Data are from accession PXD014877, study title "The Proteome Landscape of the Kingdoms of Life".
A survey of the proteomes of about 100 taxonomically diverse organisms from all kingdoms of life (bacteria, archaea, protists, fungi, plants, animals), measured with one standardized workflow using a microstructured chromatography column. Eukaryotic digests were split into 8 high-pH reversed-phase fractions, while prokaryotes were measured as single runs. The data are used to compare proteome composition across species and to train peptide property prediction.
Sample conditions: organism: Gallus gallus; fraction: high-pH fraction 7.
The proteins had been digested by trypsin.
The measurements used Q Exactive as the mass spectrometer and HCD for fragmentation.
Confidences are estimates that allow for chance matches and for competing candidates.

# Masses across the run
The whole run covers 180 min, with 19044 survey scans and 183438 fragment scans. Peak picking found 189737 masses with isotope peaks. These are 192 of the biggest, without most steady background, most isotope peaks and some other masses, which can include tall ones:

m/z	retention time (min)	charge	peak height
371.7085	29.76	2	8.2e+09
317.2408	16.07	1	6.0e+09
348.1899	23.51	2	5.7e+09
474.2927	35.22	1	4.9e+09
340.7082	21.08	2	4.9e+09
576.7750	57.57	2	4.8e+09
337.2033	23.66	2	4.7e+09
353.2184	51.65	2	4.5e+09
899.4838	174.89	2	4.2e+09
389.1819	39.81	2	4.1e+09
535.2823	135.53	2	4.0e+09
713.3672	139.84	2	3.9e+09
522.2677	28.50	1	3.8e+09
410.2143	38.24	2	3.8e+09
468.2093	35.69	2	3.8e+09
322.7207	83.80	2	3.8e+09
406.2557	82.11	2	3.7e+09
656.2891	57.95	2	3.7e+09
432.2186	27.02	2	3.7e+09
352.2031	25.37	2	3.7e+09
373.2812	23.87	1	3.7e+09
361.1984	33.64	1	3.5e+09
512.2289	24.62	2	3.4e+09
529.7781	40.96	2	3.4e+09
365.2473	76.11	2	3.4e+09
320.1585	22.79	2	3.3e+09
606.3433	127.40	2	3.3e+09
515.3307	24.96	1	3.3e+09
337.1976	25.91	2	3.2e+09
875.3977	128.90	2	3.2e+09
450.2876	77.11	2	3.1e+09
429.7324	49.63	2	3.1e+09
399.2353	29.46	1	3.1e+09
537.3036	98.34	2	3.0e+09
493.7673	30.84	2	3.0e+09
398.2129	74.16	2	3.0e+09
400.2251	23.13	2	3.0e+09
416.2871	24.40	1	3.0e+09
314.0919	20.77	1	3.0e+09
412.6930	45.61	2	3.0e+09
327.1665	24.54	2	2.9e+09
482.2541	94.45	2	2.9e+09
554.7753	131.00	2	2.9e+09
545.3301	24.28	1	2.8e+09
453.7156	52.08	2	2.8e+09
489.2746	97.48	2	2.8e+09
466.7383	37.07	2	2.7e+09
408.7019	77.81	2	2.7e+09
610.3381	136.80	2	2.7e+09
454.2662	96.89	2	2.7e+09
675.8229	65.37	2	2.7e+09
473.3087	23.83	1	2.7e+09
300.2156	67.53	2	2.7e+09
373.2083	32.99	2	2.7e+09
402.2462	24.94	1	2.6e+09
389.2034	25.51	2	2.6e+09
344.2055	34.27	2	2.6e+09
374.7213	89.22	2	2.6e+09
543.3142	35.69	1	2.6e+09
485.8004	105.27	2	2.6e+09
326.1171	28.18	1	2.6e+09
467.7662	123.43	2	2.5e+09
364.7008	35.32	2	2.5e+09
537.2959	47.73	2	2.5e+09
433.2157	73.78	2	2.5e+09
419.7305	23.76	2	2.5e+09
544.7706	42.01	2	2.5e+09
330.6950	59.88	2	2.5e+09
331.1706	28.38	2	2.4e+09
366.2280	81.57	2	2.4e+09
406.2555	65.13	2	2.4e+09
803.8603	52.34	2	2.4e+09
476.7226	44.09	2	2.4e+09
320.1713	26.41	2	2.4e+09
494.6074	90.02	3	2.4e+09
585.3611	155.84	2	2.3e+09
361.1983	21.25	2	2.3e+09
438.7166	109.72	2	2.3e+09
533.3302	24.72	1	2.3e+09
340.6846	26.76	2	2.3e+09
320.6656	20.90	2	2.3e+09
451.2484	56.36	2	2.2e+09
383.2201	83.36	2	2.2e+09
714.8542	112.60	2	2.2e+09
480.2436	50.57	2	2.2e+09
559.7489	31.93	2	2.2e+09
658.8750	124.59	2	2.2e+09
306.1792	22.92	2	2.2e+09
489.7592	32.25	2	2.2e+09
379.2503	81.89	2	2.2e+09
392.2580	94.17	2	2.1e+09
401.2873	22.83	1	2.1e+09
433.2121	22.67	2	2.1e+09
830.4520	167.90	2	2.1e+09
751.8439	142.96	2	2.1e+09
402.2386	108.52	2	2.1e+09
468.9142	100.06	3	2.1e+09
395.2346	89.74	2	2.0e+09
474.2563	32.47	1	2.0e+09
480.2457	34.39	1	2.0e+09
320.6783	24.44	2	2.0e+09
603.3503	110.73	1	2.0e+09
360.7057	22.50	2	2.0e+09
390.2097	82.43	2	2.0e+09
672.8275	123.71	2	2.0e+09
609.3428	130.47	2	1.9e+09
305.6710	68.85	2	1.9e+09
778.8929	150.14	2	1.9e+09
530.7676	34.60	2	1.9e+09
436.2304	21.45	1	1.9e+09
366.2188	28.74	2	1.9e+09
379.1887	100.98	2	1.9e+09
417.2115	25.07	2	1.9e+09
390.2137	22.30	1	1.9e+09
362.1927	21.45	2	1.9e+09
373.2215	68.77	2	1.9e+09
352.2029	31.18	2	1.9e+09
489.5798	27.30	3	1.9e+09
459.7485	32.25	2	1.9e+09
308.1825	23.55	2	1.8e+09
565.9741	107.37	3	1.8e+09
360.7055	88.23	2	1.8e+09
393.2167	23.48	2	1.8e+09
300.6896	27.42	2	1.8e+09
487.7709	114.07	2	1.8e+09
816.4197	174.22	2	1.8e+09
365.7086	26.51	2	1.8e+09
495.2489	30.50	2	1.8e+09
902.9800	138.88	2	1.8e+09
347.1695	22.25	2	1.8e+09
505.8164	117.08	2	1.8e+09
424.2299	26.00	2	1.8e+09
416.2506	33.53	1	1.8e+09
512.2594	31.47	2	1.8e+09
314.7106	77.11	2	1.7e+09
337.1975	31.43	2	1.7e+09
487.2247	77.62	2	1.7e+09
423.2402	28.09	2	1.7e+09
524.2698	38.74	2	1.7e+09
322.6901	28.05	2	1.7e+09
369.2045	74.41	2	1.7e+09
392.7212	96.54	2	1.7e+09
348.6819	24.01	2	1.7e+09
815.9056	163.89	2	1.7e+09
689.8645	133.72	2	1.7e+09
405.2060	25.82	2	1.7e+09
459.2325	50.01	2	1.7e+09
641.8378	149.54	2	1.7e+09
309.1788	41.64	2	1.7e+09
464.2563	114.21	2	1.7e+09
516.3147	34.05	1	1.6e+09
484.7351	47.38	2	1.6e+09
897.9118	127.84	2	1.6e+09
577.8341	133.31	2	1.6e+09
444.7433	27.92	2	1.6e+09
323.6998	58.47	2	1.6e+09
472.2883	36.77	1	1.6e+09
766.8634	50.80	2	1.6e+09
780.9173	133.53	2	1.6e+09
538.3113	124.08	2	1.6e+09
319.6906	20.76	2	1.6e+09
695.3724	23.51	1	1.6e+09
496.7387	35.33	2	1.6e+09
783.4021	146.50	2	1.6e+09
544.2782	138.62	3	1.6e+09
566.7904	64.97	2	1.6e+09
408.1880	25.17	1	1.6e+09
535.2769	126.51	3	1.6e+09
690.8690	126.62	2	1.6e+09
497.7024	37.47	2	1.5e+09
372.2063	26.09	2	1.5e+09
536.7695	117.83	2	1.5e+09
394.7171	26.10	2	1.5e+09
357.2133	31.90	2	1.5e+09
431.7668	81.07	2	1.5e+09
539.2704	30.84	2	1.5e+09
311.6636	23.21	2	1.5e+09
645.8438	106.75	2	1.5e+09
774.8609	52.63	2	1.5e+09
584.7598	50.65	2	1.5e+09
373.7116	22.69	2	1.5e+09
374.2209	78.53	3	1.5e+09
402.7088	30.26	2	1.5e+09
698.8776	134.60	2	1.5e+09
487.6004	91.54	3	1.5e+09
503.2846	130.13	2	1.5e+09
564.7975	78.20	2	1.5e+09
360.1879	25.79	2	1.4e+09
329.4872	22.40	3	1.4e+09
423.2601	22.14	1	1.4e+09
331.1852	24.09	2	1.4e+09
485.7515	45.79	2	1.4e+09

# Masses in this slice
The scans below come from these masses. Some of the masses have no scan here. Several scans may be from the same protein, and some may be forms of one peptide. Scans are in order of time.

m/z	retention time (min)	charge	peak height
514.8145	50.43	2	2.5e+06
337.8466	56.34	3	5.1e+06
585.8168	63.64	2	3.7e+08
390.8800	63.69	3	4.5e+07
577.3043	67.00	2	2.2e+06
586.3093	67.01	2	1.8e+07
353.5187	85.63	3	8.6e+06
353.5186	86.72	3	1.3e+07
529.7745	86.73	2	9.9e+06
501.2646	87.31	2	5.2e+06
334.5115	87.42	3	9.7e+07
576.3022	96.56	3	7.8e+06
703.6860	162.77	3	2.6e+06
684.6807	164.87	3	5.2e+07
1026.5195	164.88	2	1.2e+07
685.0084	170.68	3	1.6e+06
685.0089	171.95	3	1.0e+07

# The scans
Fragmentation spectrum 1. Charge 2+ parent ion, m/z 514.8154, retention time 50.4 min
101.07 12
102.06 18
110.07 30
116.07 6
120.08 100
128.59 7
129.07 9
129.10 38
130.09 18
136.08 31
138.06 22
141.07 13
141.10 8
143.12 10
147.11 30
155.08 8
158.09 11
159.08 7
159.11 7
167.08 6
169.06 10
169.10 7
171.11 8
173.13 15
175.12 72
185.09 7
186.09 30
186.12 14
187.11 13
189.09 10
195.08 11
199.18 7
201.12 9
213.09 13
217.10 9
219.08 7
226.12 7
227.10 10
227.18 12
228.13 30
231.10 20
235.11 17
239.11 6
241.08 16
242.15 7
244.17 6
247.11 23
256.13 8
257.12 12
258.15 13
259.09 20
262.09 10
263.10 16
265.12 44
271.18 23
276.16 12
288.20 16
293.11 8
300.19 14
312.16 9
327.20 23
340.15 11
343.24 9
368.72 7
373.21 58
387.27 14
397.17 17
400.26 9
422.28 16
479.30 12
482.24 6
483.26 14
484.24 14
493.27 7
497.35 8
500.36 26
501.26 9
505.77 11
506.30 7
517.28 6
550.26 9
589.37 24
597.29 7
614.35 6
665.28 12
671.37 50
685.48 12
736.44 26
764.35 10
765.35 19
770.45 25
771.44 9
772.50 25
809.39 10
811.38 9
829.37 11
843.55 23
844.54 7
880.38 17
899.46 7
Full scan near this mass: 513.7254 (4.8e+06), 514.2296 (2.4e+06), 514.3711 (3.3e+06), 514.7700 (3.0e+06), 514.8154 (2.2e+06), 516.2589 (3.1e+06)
Likeliest peptide: ANASK(+57.02)LVLR
Probability correct: 0.90
What each peak is: 158.09 = a2 | 169.06 = b2-NH3 | 175.12 = y1 | 186.09 = b2 | 239.11 = b3-H2O | 257.12 = b3 | 271.18 = y2-NH3 | 288.20 = y2 | 343.24 = y5++ | 387.27 = y3 | 422.28 = y7++ | 479.30 = y8++ | 500.36 = y4 | 685.48 = y5 | 772.50 = y6 | 843.55 = y7

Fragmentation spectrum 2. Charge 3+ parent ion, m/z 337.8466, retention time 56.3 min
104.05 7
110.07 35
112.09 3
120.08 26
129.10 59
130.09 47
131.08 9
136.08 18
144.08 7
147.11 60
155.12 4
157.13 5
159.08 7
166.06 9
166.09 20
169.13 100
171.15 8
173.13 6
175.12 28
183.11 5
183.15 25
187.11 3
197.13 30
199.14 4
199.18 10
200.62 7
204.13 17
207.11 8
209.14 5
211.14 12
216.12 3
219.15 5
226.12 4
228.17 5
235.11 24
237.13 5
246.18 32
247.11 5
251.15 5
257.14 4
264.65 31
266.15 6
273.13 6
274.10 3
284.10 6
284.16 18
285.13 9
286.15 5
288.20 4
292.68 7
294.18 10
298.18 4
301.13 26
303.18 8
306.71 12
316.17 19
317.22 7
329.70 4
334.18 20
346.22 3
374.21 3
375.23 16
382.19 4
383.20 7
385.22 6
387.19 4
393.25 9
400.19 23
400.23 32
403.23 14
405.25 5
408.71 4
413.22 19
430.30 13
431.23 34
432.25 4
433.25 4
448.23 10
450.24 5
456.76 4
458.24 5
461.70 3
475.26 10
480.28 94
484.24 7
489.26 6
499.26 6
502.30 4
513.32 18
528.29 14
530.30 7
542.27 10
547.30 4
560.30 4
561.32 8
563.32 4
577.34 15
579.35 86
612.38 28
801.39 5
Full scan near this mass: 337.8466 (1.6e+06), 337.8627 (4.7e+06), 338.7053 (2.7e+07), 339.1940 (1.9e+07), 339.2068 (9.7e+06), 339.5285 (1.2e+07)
Likeliest peptide: PLSADPHFK
Probability correct: 0.98
What each peak is: 110.07 = imm H | 120.08 = imm F | 129.10 = y1-H2O | 130.09 = y1-NH3 | 147.11 = y1 | 183.15 = a2 | 211.14 = b2 | 216.12 = y3++ | 264.65 = y4++ | 274.10 = SAD internal | 294.18 = y2 | 298.18 = b3 | 382.19 = PHF internal | 387.19 = LSAD internal | 484.24 = b5 | 528.29 = y4 | 801.39 = y7

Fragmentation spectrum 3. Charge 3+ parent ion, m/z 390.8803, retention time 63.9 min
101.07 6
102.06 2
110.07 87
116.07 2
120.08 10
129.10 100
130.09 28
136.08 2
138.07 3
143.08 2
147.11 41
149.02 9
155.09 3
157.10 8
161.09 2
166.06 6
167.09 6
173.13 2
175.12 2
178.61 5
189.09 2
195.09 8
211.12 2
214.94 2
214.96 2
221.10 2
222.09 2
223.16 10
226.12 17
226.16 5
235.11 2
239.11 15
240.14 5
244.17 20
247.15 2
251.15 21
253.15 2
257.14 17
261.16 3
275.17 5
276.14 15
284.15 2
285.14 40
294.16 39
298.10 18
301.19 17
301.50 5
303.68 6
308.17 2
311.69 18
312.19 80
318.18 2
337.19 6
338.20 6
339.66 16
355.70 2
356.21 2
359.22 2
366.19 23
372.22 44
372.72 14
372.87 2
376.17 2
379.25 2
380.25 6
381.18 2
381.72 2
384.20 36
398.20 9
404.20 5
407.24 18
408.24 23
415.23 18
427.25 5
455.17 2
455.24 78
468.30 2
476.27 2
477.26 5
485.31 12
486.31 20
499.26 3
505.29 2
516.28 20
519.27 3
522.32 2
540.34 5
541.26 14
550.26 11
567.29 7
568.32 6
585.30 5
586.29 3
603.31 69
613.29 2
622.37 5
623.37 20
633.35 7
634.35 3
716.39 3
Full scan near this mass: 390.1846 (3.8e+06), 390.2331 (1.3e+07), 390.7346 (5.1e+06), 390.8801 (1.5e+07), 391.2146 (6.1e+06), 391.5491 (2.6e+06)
Likeliest peptide: HFVALSTNGPK
Probability correct: 0.99
What each peak is: 110.07 = imm H | 120.08 = imm F | 129.10 = y1-H2O | 130.09 = y1-NH3 | 147.11 = y1 | 161.09 = ST-CO internal | 189.09 = ST internal | 226.16 = y2-H2O | 244.17 = y2 | 247.15 = FV internal | 257.14 = a2 | 285.14 = b2 | 301.19 = y3 | 318.18 = FVA internal | 356.21 = a3 | 366.19 = b3-H2O | 384.20 = b3 | 398.20 = y4-NH3 | 415.23 = y4 | 427.25 = a4 | 455.24 = b4 | 499.26 = y5-NH3 | 516.28 = y5 | 568.32 = b5 | 585.30 = y6-H2O | 586.29 = y6-NH3 | 603.31 = y6 | 716.39 = y7

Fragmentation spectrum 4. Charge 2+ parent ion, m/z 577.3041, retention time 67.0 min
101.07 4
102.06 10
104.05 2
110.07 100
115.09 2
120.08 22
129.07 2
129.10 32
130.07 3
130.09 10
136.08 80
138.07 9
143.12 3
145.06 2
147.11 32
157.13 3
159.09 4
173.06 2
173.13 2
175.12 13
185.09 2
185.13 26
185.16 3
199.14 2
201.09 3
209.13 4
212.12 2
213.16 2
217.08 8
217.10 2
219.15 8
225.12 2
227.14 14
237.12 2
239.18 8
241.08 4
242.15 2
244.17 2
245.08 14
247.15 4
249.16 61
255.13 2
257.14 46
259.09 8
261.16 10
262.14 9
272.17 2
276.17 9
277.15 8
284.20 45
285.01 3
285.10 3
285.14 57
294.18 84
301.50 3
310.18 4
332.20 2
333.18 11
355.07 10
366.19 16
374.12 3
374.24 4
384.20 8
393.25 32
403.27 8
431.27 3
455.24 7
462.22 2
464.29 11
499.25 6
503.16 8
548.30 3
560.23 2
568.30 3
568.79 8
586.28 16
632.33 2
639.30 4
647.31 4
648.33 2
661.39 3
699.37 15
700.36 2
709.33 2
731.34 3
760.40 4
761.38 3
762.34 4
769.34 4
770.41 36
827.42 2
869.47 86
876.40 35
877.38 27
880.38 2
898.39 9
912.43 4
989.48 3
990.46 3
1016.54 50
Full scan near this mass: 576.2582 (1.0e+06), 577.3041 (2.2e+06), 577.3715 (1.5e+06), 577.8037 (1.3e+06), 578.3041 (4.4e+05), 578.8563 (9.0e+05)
Against scan 3, this peptide measures about 17.03 Da lighter. The peaks in common include that scan's b2, b3, b4, y1 and y2. Moved by the same mass: scan 3's y5 to 499.25, y6 to 586.28, y7 to 699.37.
Likeliest peptide: HFVALSTN(-17.03)GPK
Probability correct: 0.60
What each peak is: 110.07 = imm H | 120.08 = imm F | 129.10 = y1-H2O | 130.09 = y1-NH3 | 147.11 = y1 | 157.13 = AL-CO internal | 185.13 = AL internal | 219.15 = FV-CO internal | 227.14 = y2-NH3 | 244.17 = y2 | 247.15 = FV internal | 257.14 = a2 | 284.20 = VAL internal | 285.14 = b2 | 366.19 = b3-H2O | 384.20 = b3 | 431.27 = FVAL internal | 455.24 = b4 | 499.25 = y5 | 568.30 = prec-H2O++ | 568.79 = prec-NH3++ | 586.28 = y6 | 699.37 = y7 | 770.41 = y8 | 869.47 = y9 | 989.48 = b10-H2O | 990.46 = b10-NH3 | 1016.54 = y10

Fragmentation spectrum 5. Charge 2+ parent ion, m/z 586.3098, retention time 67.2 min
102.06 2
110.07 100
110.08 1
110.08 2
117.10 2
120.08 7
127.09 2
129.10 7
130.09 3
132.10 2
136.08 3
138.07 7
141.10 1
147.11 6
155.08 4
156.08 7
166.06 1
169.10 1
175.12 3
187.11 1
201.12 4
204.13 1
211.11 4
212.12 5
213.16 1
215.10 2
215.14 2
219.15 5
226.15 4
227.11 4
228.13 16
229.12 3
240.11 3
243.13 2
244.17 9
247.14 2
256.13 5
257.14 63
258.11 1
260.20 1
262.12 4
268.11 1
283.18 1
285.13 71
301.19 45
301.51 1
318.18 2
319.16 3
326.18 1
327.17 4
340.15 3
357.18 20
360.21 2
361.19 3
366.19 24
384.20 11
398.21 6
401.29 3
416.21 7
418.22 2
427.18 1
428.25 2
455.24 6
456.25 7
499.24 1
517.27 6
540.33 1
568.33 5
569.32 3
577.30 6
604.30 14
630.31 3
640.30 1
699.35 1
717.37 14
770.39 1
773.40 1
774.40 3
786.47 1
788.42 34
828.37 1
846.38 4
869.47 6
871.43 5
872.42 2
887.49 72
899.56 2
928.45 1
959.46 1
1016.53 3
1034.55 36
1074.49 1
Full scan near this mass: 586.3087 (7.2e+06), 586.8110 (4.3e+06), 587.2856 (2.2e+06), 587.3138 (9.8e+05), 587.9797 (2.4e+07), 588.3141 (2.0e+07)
Relative to scan 3, this peptide measures about 0.99 Da heavier. The peaks in common include scan 3's b2, b3, b4, b5, y1, y2 and y3. Moved by the same mass: scan 3's y4 to 416.21, y5 to 517.27, y6 to 604.30.
Likeliest peptide: HFVALSTN(+0.98)GPK
Probability correct: 0.99
What each peak is: 110.07 = imm H | 120.08 = imm F | 127.09 = GP-CO internal | 129.10 = y1-H2O | 130.09 = y1-NH3 | 147.11 = y1 | 155.08 = GP internal | 201.12 = LS internal | 219.15 = FV-CO internal | 226.15 = y2-H2O | 244.17 = y2 | 247.14 = FV internal | 257.14 = a2 | 283.18 = y3-H2O | 285.13 = b2 | 301.19 = y3 | 318.18 = FVA internal | 366.19 = b3-H2O | 384.20 = b3 | 398.21 = y4-H2O | 416.21 = y4 | 455.24 = b4 | 517.27 = y5 | 540.33 = a5 | 568.33 = b5 | 577.30 = prec-H2O++ | 604.30 = y6 | 788.42 = y8 | 869.47 = y9-H2O | 871.43 = b8 | 887.49 = y9 | 928.45 = b9 | 1034.55 = y10

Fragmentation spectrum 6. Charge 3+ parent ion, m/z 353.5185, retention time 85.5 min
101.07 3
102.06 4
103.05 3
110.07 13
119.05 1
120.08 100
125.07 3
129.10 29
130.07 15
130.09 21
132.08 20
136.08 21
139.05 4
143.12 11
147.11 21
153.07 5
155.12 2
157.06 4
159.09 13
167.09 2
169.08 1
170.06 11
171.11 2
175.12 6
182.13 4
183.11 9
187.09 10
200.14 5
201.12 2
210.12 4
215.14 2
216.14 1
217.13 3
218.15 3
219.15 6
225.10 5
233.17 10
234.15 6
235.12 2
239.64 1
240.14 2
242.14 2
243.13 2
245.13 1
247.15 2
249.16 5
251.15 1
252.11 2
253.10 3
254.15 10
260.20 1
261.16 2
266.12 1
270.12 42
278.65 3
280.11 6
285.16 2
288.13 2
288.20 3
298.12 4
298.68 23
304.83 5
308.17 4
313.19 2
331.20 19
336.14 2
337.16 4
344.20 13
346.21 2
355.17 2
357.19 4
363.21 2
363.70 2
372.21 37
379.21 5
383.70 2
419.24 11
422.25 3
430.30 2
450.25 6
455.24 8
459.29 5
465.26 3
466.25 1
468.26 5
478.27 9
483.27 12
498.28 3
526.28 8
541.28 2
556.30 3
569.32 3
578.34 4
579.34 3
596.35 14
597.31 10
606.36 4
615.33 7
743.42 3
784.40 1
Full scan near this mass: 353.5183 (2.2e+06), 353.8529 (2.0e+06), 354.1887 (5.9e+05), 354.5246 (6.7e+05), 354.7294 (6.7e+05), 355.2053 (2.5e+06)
Likeliest peptide: EWFLH(+57.02)AAK
Probability correct: 0.65
What each peak is: 102.06 = a1 | 110.07 = imm H | 120.08 = imm F | 129.10 = y1-H2O | 130.09 = y1-NH3 | 147.11 = y1 | 159.09 = imm W | 200.14 = y2-H2O | 201.12 = y2-NH3 | 218.15 = y2 | 242.14 = y4++ | 288.13 = a2 | 298.12 = b2-H2O | 298.68 = y5++ | 337.16 = H(+57.02)AA internal | 363.70 = y6-NH3++ | 372.21 = y6++ | 379.21 = LH(+57.02)A internal | 450.25 = LH(+57.02)AA internal | 455.24 = FLH(+57.02) internal | 465.26 = y7++ | 483.27 = y4 | 526.28 = FLH(+57.02)A internal | 596.35 = y5 | 743.42 = y6

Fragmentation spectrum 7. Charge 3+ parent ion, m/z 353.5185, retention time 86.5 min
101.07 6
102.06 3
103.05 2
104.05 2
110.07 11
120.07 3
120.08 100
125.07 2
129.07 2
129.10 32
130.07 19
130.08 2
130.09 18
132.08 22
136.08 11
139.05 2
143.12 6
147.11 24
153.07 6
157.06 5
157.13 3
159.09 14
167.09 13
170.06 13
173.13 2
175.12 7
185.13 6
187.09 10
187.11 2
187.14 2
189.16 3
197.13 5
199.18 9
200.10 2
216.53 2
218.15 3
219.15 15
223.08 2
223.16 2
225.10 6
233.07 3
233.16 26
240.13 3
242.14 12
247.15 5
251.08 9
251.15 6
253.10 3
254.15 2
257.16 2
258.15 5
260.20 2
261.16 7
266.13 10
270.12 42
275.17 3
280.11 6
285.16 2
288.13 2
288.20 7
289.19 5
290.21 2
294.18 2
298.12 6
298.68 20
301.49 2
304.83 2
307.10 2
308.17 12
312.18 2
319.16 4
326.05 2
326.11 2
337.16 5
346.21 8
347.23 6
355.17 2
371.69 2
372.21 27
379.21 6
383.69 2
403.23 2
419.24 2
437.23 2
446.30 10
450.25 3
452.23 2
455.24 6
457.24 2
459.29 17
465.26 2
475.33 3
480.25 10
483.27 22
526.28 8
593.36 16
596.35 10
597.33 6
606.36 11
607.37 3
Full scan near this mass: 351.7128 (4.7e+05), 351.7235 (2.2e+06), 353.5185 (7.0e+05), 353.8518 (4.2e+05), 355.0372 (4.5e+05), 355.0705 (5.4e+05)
Likeliest peptide: EWFLH(+57.02)AAK
Probability correct: 0.60
What each peak is: 102.06 = a1 | 110.07 = imm H | 120.08 = imm F | 129.10 = y1-H2O | 130.09 = y1-NH3 | 147.11 = y1 | 159.09 = imm W | 218.15 = y2 | 242.14 = y4++ | 288.13 = a2 | 289.19 = y3 | 298.12 = b2-H2O | 298.68 = y5++ | 337.16 = H(+57.02)AA internal | 372.21 = y6++ | 379.21 = LH(+57.02)A internal | 450.25 = LH(+57.02)AA internal | 455.24 = FLH(+57.02) internal | 465.26 = y7++ | 483.27 = y4 | 526.28 = FLH(+57.02)A internal | 596.35 = y5

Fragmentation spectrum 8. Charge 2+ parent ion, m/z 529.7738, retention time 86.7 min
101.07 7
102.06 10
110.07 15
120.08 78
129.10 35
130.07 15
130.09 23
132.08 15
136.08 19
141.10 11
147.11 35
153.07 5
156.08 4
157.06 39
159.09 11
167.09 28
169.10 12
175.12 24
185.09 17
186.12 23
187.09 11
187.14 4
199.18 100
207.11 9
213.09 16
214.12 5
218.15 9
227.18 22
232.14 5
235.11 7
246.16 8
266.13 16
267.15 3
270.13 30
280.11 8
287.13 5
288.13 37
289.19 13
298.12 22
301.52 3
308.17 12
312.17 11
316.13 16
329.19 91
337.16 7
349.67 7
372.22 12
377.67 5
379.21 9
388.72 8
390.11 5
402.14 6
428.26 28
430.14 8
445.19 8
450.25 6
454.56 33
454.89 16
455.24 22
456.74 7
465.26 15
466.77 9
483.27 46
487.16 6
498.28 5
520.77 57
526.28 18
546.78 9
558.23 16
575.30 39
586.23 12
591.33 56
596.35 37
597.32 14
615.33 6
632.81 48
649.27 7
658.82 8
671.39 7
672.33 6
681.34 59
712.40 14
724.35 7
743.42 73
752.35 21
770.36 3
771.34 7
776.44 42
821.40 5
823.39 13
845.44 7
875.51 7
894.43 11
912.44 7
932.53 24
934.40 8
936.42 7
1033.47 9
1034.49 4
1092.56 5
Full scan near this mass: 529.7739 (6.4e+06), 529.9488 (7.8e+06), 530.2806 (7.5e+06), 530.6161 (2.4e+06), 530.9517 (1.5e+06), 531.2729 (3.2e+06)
Likeliest peptide: EWFLH(+57.02)AAK
Probability correct: 0.90
What each peak is: 102.06 = a1 | 110.07 = imm H | 120.08 = imm F | 129.10 = y1-H2O | 130.09 = y1-NH3 | 147.11 = y1 | 159.09 = imm W | 218.15 = y2 | 288.13 = a2 | 289.19 = y3 | 298.12 = b2-H2O | 316.13 = b2 | 337.16 = H(+57.02)AA internal | 372.22 = y6++ | 379.21 = LH(+57.02)A internal | 445.19 = b3-H2O | 450.25 = LH(+57.02)AA internal | 455.24 = FLH(+57.02) internal | 456.74 = y7-NH3++ | 465.26 = y7++ | 483.27 = y4 | 520.77 = prec-H2O++ | 526.28 = FLH(+57.02)A internal | 596.35 = y5 | 743.42 = y6 | 752.35 = b5-H2O | 770.36 = b5 | 823.39 = b6-H2O | 894.43 = b7-H2O | 912.44 = b7

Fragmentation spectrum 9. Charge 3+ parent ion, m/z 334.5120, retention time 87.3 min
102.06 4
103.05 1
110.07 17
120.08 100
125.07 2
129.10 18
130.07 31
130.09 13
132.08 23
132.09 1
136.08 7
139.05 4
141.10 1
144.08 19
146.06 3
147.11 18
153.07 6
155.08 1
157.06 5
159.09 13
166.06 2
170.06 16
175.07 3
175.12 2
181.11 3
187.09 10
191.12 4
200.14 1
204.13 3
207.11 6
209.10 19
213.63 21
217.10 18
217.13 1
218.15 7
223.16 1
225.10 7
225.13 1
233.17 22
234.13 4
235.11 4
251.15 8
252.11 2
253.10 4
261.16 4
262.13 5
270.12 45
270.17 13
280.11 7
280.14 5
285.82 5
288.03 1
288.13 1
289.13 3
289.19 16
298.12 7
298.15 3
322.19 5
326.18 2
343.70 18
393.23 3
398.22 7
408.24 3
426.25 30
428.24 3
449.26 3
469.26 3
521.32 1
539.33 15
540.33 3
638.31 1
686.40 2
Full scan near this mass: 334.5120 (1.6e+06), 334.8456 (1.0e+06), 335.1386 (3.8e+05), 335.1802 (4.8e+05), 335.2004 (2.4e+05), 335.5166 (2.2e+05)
Compared with scan 8, this peptide measures about 57.02 Da lighter. Shared peaks include scan 8's y1, y2 and y3. Moved by the same mass, divided by the ion's charge: that scan's y4 to 426.25, y5 to 539.33, y6 to 686.40, y6++ to 343.70.
Likeliest peptide: EWFLHAAK
Probability correct: 0.99
What each peak is: 102.06 = a1 | 110.07 = imm H | 120.08 = imm F | 129.10 = y1-H2O | 130.09 = y1-NH3 | 147.11 = y1 | 159.09 = imm W | 181.11 = HA-CO internal | 200.14 = y2-H2O | 209.10 = HA internal | 213.63 = y4++ | 218.15 = y2 | 223.16 = LH-CO internal | 233.17 = FL-CO internal | 251.15 = LH internal | 261.16 = FL internal | 270.17 = y5++ | 280.14 = HAA internal | 288.13 = a2 | 289.19 = y3 | 298.12 = b2-H2O | 322.19 = LHA internal | 343.70 = y6++ | 393.23 = LHAA internal | 398.22 = FLH internal | 408.24 = y4-H2O | 426.25 = y4 | 469.26 = FLHA internal | 539.33 = y5 | 686.40 = y6

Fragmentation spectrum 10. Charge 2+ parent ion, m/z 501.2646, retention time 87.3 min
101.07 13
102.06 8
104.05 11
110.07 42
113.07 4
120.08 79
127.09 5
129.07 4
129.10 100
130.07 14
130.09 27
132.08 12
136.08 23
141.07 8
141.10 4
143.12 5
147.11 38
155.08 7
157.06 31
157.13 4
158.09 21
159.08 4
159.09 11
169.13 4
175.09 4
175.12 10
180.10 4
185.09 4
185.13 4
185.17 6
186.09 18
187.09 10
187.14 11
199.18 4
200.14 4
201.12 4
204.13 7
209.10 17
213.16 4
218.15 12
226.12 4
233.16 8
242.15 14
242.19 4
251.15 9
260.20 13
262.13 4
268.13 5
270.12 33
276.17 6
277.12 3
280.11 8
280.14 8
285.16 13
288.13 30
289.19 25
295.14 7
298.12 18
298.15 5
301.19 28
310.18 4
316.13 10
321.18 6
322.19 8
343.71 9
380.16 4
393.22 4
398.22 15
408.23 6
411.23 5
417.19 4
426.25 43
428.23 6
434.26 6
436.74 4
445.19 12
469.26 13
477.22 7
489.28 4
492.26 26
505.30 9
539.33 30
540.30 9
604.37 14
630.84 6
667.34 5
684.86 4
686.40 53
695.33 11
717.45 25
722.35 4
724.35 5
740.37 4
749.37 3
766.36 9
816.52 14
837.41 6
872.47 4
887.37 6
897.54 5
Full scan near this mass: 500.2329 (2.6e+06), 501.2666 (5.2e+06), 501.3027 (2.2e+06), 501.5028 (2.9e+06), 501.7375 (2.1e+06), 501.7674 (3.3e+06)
The same neutral mass as scan 9, at another charge and at about the same time. Shared peaks include scan 9's y1, y2, y3, y4, y5, y6 and y6++.
Likeliest peptide: EWFLHAAK
Probability correct: 0.99
What each peak is: 102.06 = a1 | 110.07 = imm H | 120.08 = imm F | 129.10 = y1-H2O | 130.09 = y1-NH3 | 147.11 = y1 | 159.09 = imm W | 200.14 = y2-H2O | 201.12 = y2-NH3 | 209.10 = HA internal | 218.15 = y2 | 251.15 = LH internal | 280.14 = HAA internal | 288.13 = a2 | 289.19 = y3 | 298.12 = b2-H2O | 316.13 = b2 | 322.19 = LHA internal | 343.71 = y6++ | 393.22 = LHAA internal | 398.22 = FLH internal | 408.23 = y4-H2O | 426.25 = y4 | 428.23 = y7-NH3++ | 436.74 = y7++ | 445.19 = b3-H2O | 469.26 = FLHA internal | 492.26 = prec-H2O++ | 539.33 = y5 | 686.40 = y6 | 695.33 = b5-H2O | 766.36 = b6-H2O | 837.41 = b7-H2O

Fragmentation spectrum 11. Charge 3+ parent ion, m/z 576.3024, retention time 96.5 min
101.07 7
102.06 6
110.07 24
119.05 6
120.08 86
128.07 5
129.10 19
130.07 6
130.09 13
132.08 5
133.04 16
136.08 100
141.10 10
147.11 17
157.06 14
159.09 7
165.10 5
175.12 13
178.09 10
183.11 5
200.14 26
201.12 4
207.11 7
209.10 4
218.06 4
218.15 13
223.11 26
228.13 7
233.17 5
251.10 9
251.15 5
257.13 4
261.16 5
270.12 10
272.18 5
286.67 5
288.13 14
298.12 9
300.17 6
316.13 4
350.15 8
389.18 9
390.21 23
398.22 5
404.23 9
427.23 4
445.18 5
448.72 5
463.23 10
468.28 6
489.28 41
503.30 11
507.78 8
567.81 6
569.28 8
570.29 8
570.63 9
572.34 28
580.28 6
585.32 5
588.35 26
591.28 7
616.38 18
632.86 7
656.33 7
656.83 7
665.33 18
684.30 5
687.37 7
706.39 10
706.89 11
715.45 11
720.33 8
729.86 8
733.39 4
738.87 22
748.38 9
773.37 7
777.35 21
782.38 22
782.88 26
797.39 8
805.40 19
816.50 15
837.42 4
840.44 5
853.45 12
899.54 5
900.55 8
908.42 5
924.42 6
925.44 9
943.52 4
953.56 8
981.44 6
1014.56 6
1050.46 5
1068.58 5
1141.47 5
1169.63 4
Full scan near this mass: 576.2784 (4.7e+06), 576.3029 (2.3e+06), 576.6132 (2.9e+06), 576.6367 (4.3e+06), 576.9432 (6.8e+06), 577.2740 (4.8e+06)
Compared with scan 8, this peptide measures about 668.35 Da heavier. Shared peaks include that scan's b2, y1 and y2. Moved by the same mass, divided by the ion's charge: scan 8's y6++ to 706.39 (y13++ here).
Likeliest peptide: EWFLHAAK(+57.02)DPSAVAK
Probability correct: 0.75
What each peak is: 102.06 = a1 | 110.07 = imm H | 120.08 = imm F | 129.10 = y1-H2O | 130.09 = y1-NH3 | 147.11 = y1 | 159.09 = imm W | 200.14 = y2-H2O | 201.12 = y2-NH3 | 218.15 = y2 | 286.67 = y6++ | 288.13 = a2 | 298.12 = b2-H2O | 316.13 = b2 | 398.22 = FLH internal | 445.18 = b3-H2O | 507.78 = y10++ | 569.28 = b9-H2O++ | 570.29 = prec-H2O+++ | 570.63 = prec-NH3+++ | 572.34 = y6 | 632.86 = y12++ | 687.37 = y7 | 706.39 = y13++ | 706.89 = y13++ iso1 | 782.38 = b14-NH3++ | 782.88 = b14-NH3++ iso1 | 943.52 = y9 | 1014.56 = y10

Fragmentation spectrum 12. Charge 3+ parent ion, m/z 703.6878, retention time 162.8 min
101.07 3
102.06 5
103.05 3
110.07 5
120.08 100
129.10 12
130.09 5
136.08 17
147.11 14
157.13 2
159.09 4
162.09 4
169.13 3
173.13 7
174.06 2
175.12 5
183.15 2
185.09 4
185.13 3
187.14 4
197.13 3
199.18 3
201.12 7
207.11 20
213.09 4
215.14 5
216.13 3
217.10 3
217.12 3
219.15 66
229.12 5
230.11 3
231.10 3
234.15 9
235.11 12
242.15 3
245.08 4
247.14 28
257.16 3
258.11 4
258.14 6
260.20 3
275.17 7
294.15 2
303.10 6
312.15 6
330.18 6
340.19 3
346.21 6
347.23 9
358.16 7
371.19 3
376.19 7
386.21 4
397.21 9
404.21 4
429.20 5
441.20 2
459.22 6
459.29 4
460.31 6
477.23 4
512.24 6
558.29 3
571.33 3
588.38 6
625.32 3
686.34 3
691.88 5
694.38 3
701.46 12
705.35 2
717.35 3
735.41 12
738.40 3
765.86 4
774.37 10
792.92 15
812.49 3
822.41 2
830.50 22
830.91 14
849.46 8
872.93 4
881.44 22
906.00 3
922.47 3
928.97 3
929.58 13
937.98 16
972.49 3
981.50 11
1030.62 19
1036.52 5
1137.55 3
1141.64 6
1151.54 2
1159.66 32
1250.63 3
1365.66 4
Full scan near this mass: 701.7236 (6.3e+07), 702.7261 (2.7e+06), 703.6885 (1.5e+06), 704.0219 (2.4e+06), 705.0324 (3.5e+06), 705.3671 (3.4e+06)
Likeliest peptide: FSLTLNTDH(+57.02)GDILLDYSK
Probability correct: 0.60
Could also be: FSLTLNTDHGD(+57.02)ILLDYSK (0.05); FSLTLNTD(+57.02)HGDILLDYSK (0.05)
These differ only in where the modification sits.
What each peak is for the first candidate: 110.07 = imm H | 120.08 = imm F | 129.10 = y1-H2O | 130.09 = y1-NH3 | 136.08 = imm Y | 147.11 = y1 | 207.11 = a2 | 216.13 = y2-H2O | 217.10 = b2-H2O | 217.12 = y2-NH3 | 234.15 = y2 | 235.11 = b2 | 330.18 = b3-H2O | 397.21 = y3 | 512.24 = y4 | 625.32 = y5 | 717.35 = y12++ | 738.40 = y6 | 765.86 = y13-NH3++ | 774.37 = y13++ | 830.91 = y14++ | 872.93 = y15-NH3++ | 881.44 = y15++ | 928.97 = y16-H2O++ | 937.98 = y16++ | 972.49 = y17-H2O++ | 981.50 = y17++

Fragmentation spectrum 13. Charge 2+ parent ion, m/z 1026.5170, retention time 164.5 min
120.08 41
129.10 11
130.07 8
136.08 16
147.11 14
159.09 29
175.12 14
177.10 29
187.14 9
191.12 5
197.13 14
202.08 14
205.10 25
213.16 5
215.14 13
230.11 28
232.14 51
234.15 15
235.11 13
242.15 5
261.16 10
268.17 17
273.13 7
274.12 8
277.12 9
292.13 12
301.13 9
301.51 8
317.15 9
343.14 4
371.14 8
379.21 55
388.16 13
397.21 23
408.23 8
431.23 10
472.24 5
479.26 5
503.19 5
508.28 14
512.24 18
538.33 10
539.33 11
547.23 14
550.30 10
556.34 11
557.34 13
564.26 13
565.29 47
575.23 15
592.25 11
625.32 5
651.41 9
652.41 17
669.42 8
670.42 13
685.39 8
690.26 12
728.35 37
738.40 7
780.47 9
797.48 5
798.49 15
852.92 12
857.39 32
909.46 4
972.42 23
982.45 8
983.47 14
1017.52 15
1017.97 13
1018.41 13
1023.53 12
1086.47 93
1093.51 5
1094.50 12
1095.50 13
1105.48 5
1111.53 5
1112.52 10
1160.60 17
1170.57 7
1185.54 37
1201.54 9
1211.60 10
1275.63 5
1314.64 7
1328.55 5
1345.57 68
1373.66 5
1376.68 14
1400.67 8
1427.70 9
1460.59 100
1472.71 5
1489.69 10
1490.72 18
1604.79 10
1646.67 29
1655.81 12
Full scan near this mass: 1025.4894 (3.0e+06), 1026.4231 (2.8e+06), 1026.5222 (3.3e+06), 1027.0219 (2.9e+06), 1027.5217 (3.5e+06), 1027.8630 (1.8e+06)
Likeliest peptide: FSLTLNTDHGDILLDYSK
Probability correct: 0.99
What each peak is: 120.08 = imm F | 129.10 = y1-H2O | 136.08 = imm Y | 147.11 = y1 | 234.15 = y2 | 235.11 = b2 | 397.21 = y3 | 431.23 = b4-H2O | 512.24 = y4 | 625.32 = y5 | 738.40 = y6 | 852.92 = y15++ | 909.46 = y16++ | 1017.52 = prec-H2O++ | 1023.53 = y9 | 1160.60 = y10 | 1201.54 = b11 | 1275.63 = y11 | 1314.64 = b12 | 1376.68 = y12 | 1427.70 = b13 | 1472.71 = y13-H2O | 1490.72 = y13 | 1655.81 = b15
Probably mixed in: GFSNWDC(+57.02)VNDEYWFGR (2+, m/z 1026.41): 175.12 = y1 | 205.10 = b2 | 232.14 = y2 | 292.13 = b3 | 379.21 = y3 | 565.29 = y4 | 592.25 = b5 | 728.35 = y5 | 857.39 = y6 | 972.42 = y7 | 1086.47 = y8 | 1185.54 = y9 | 1345.57 = y10 | 1460.59 = y11 | 1646.67 = y12

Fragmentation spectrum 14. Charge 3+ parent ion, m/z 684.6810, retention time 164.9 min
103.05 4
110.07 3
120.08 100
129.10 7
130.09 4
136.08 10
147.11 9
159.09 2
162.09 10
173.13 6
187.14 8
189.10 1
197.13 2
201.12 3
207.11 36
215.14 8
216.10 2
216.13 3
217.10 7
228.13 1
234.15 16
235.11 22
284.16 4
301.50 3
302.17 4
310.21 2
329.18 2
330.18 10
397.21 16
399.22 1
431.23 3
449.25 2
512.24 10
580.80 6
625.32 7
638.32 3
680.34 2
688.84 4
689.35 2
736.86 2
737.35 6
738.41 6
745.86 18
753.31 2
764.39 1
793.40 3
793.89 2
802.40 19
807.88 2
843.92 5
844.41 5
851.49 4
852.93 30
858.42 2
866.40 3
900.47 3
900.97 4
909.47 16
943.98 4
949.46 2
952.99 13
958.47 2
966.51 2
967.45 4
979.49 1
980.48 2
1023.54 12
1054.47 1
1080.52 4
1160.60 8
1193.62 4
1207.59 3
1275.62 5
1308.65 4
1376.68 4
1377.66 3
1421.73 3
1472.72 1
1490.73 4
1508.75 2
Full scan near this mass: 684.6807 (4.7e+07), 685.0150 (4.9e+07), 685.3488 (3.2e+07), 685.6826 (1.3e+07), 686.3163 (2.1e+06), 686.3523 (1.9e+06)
The same neutral mass as scan 13, in a different charge state and at about the same time. Shared peaks include scan 13's y5, y6, y9, y10, y11, y12, y15++ and y16++.
Likeliest peptide: FSLTLNTDHGDILLDYSK
Probability correct: 0.99
What each peak is: 110.07 = imm H | 120.08 = imm F | 129.10 = y1-H2O | 130.09 = y1-NH3 | 136.08 = imm Y | 147.11 = y1 | 173.13 = SL-CO internal | 187.14 = LT-CO internal | 197.13 = LT-H2O internal | 201.12 = SL internal | 207.11 = a2 | 215.14 = LT internal | 216.10 = NT internal | 216.13 = y2-H2O | 217.10 = b2-H2O | 228.13 = LN internal | 234.15 = y2 | 235.11 = b2 | 284.16 = SLT-H2O internal | 302.17 = SLT internal | 329.18 = TLN internal | 330.18 = b3-H2O | 397.21 = y3 | 431.23 = b4-H2O | 512.24 = y4 | 580.80 = y10++ | 625.32 = y5 | 638.32 = y11++ | 688.84 = y12++ | 736.86 = y13-H2O++ | 737.35 = y13-NH3++ | 738.41 = y6 | 745.86 = y13++ | 793.40 = y14-H2O++ | 793.89 = y14-NH3++ | 802.40 = y14++ | 843.92 = y15-H2O++ | 844.41 = y15-NH3++ | 851.49 = y7 | 852.93 = y15++ | 900.47 = y16-H2O++ | 900.97 = y16-H2O++ iso1 | 909.47 = y16++ | 943.98 = y17-H2O++ | 952.99 = y17++ | 966.51 = y8 | 1023.54 = y9 | 1160.60 = y10 | 1275.62 = y11 | 1376.68 = y12 | 1472.72 = y13-H2O

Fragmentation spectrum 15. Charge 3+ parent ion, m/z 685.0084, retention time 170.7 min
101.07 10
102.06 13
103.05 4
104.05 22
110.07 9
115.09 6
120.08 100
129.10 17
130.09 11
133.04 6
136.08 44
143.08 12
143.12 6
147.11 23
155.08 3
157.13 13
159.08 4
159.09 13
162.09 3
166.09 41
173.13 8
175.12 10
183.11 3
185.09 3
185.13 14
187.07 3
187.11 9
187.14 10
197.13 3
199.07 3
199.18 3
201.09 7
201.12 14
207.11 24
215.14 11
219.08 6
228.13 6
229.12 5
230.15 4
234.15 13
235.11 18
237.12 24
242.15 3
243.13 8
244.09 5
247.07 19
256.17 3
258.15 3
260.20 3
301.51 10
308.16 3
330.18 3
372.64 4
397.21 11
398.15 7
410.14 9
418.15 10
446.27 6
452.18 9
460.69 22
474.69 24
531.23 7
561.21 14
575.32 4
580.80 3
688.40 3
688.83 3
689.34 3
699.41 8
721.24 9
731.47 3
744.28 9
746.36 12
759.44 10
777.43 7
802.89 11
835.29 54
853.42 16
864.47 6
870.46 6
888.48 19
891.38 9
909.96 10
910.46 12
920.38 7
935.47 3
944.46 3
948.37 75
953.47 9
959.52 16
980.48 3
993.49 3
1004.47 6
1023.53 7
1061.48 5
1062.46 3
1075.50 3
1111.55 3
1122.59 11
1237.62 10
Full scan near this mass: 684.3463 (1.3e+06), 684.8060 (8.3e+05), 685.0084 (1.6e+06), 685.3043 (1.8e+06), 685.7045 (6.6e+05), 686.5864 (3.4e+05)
Compared with scan 14, the neutral mass is about 0.98 Da heavier. Recurring here: that scan's b2, y1, y2, y3, y9, y10++ and y12++. Moved by the same mass, divided by the ion's charge: that scan's y13++ to 746.36, y14++ to 802.89, y15++ to 853.42, y16++ to 909.96, y17++ to 953.47.
Likeliest peptide: FSLTLN(+0.98)TDHGDILLDYSK
Probability correct: 0.95
What each peak is: 110.07 = imm H | 120.08 = imm F | 129.10 = y1-H2O | 130.09 = y1-NH3 | 136.08 = imm Y | 147.11 = y1 | 207.11 = a2 | 234.15 = y2 | 235.11 = b2 | 330.18 = b3-H2O | 397.21 = y3 | 580.80 = y10++ | 688.83 = y12++ | 689.34 = y12++ iso1 | 746.36 = y13++ | 802.89 = y14++ | 853.42 = y15++ | 909.96 = y16++ | 910.46 = y16++ iso1 | 944.46 = y17-H2O++ | 953.47 = y17++ | 1023.53 = y9

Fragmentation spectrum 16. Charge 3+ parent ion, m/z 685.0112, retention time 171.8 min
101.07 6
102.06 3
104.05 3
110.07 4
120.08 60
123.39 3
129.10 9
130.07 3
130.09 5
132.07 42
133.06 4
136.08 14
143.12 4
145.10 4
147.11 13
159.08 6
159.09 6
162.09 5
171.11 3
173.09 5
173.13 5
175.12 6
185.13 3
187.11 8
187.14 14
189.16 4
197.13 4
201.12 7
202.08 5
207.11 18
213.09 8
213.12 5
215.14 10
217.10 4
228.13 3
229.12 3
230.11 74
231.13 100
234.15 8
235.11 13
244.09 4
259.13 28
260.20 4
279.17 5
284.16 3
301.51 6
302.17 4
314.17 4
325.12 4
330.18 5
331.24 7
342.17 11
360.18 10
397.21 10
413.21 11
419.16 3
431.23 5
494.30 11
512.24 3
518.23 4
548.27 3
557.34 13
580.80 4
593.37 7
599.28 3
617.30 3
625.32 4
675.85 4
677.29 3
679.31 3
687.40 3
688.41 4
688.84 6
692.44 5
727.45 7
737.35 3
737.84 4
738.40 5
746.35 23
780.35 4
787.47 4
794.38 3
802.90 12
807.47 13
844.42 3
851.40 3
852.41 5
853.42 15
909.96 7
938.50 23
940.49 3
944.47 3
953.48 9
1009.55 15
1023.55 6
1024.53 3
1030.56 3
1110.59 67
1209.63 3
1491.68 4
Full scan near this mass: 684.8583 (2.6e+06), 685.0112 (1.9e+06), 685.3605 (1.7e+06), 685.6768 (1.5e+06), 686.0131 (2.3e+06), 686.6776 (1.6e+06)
Same precursor as scan 15. Recurring here: that scan's y9, y10++, y12++, y13++, y14++, y15++, y16++ and y17++.
Likeliest peptide: FSLTLN(+0.98)TDHGDILLDYSK
Probability correct: 0.99
What each peak is: 110.07 = imm H | 120.08 = imm F | 129.10 = y1-H2O | 130.09 = y1-NH3 | 136.08 = imm Y | 147.11 = y1 | 207.11 = a2 | 217.10 = b2-H2O | 234.15 = y2 | 235.11 = b2 | 284.16 = SLT-H2O internal | 302.17 = SLT internal | 330.18 = b3-H2O | 397.21 = y3 | 431.23 = b4-H2O | 512.24 = y4 | 580.80 = y10++ | 625.32 = y5 | 688.84 = y12++ | 737.35 = y13-H2O++ | 737.84 = y13-NH3++ | 738.40 = y6 | 746.35 = y13++ | 794.38 = y14-NH3++ | 802.90 = y14++ | 844.42 = y15-H2O++ | 853.42 = y15++ | 909.96 = y16++ | 944.47 = y17-H2O++ | 953.48 = y17++ | 1023.55 = y9 | 1491.68 = y13

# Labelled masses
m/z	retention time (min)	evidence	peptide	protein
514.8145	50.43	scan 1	ANASK(+57.02)LVLR	Glucose-6-phosphate isomerase (Q5ZMU3)
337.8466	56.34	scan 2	PLSADPHFK	Glucose-6-phosphate isomerase (Q5ZMU3)
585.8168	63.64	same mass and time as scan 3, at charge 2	HFVALSTNGPK	Glucose-6-phosphate isomerase (Q5ZMU3)
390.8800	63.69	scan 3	HFVALSTNGPK	Glucose-6-phosphate isomerase (Q5ZMU3)
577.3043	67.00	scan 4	HFVALSTN(-17.03)GPK (uncertain)	Glucose-6-phosphate isomerase (Q5ZMU3), if the peptide is right
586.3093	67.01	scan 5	HFVALSTN(+0.98)GPK	Glucose-6-phosphate isomerase (Q5ZMU3)
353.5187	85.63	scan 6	EWFLH(+57.02)AAK (uncertain)	Glucose-6-phosphate isomerase (Q5ZMU3), if the peptide is right
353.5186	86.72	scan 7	EWFLH(+57.02)AAK (uncertain)	Glucose-6-phosphate isomerase (Q5ZMU3), if the peptide is right
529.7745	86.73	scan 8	EWFLH(+57.02)AAK	Glucose-6-phosphate isomerase (Q5ZMU3)
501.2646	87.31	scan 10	EWFLHAAK	Glucose-6-phosphate isomerase (Q5ZMU3)
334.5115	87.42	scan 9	EWFLHAAK	Glucose-6-phosphate isomerase (Q5ZMU3)
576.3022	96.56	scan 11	EWFLHAAK(+57.02)DPSAVAK (uncertain)	Glucose-6-phosphate isomerase (Q5ZMU3), if the peptide is right
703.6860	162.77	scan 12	FSLTLNTDH(+57.02)GDILLDYSK (uncertain)	Glucose-6-phosphate isomerase (Q5ZMU3), if the peptide is right
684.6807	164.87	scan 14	FSLTLNTDHGDILLDYSK	Glucose-6-phosphate isomerase (Q5ZMU3)
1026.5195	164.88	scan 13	FSLTLNTDHGDILLDYSK	Glucose-6-phosphate isomerase (Q5ZMU3)
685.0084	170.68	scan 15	FSLTLN(+0.98)TDHGDILLDYSK	Glucose-6-phosphate isomerase (Q5ZMU3)
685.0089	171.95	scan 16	FSLTLN(+0.98)TDHGDILLDYSK	Glucose-6-phosphate isomerase (Q5ZMU3)

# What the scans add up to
- Scans 1, 2, 3, 5, 8, 9, 10, 13, 14, 15 and 16: 5 peptides of Glucose-6-phosphate isomerase (RCJMB04_1c14, Q5ZMU3). These scans cover residues 2-10, 18-26, 39-56, 226-233 and 241-251 of its 553 residues. Scans 4, 6, 7, 11 and 12 may belong here too.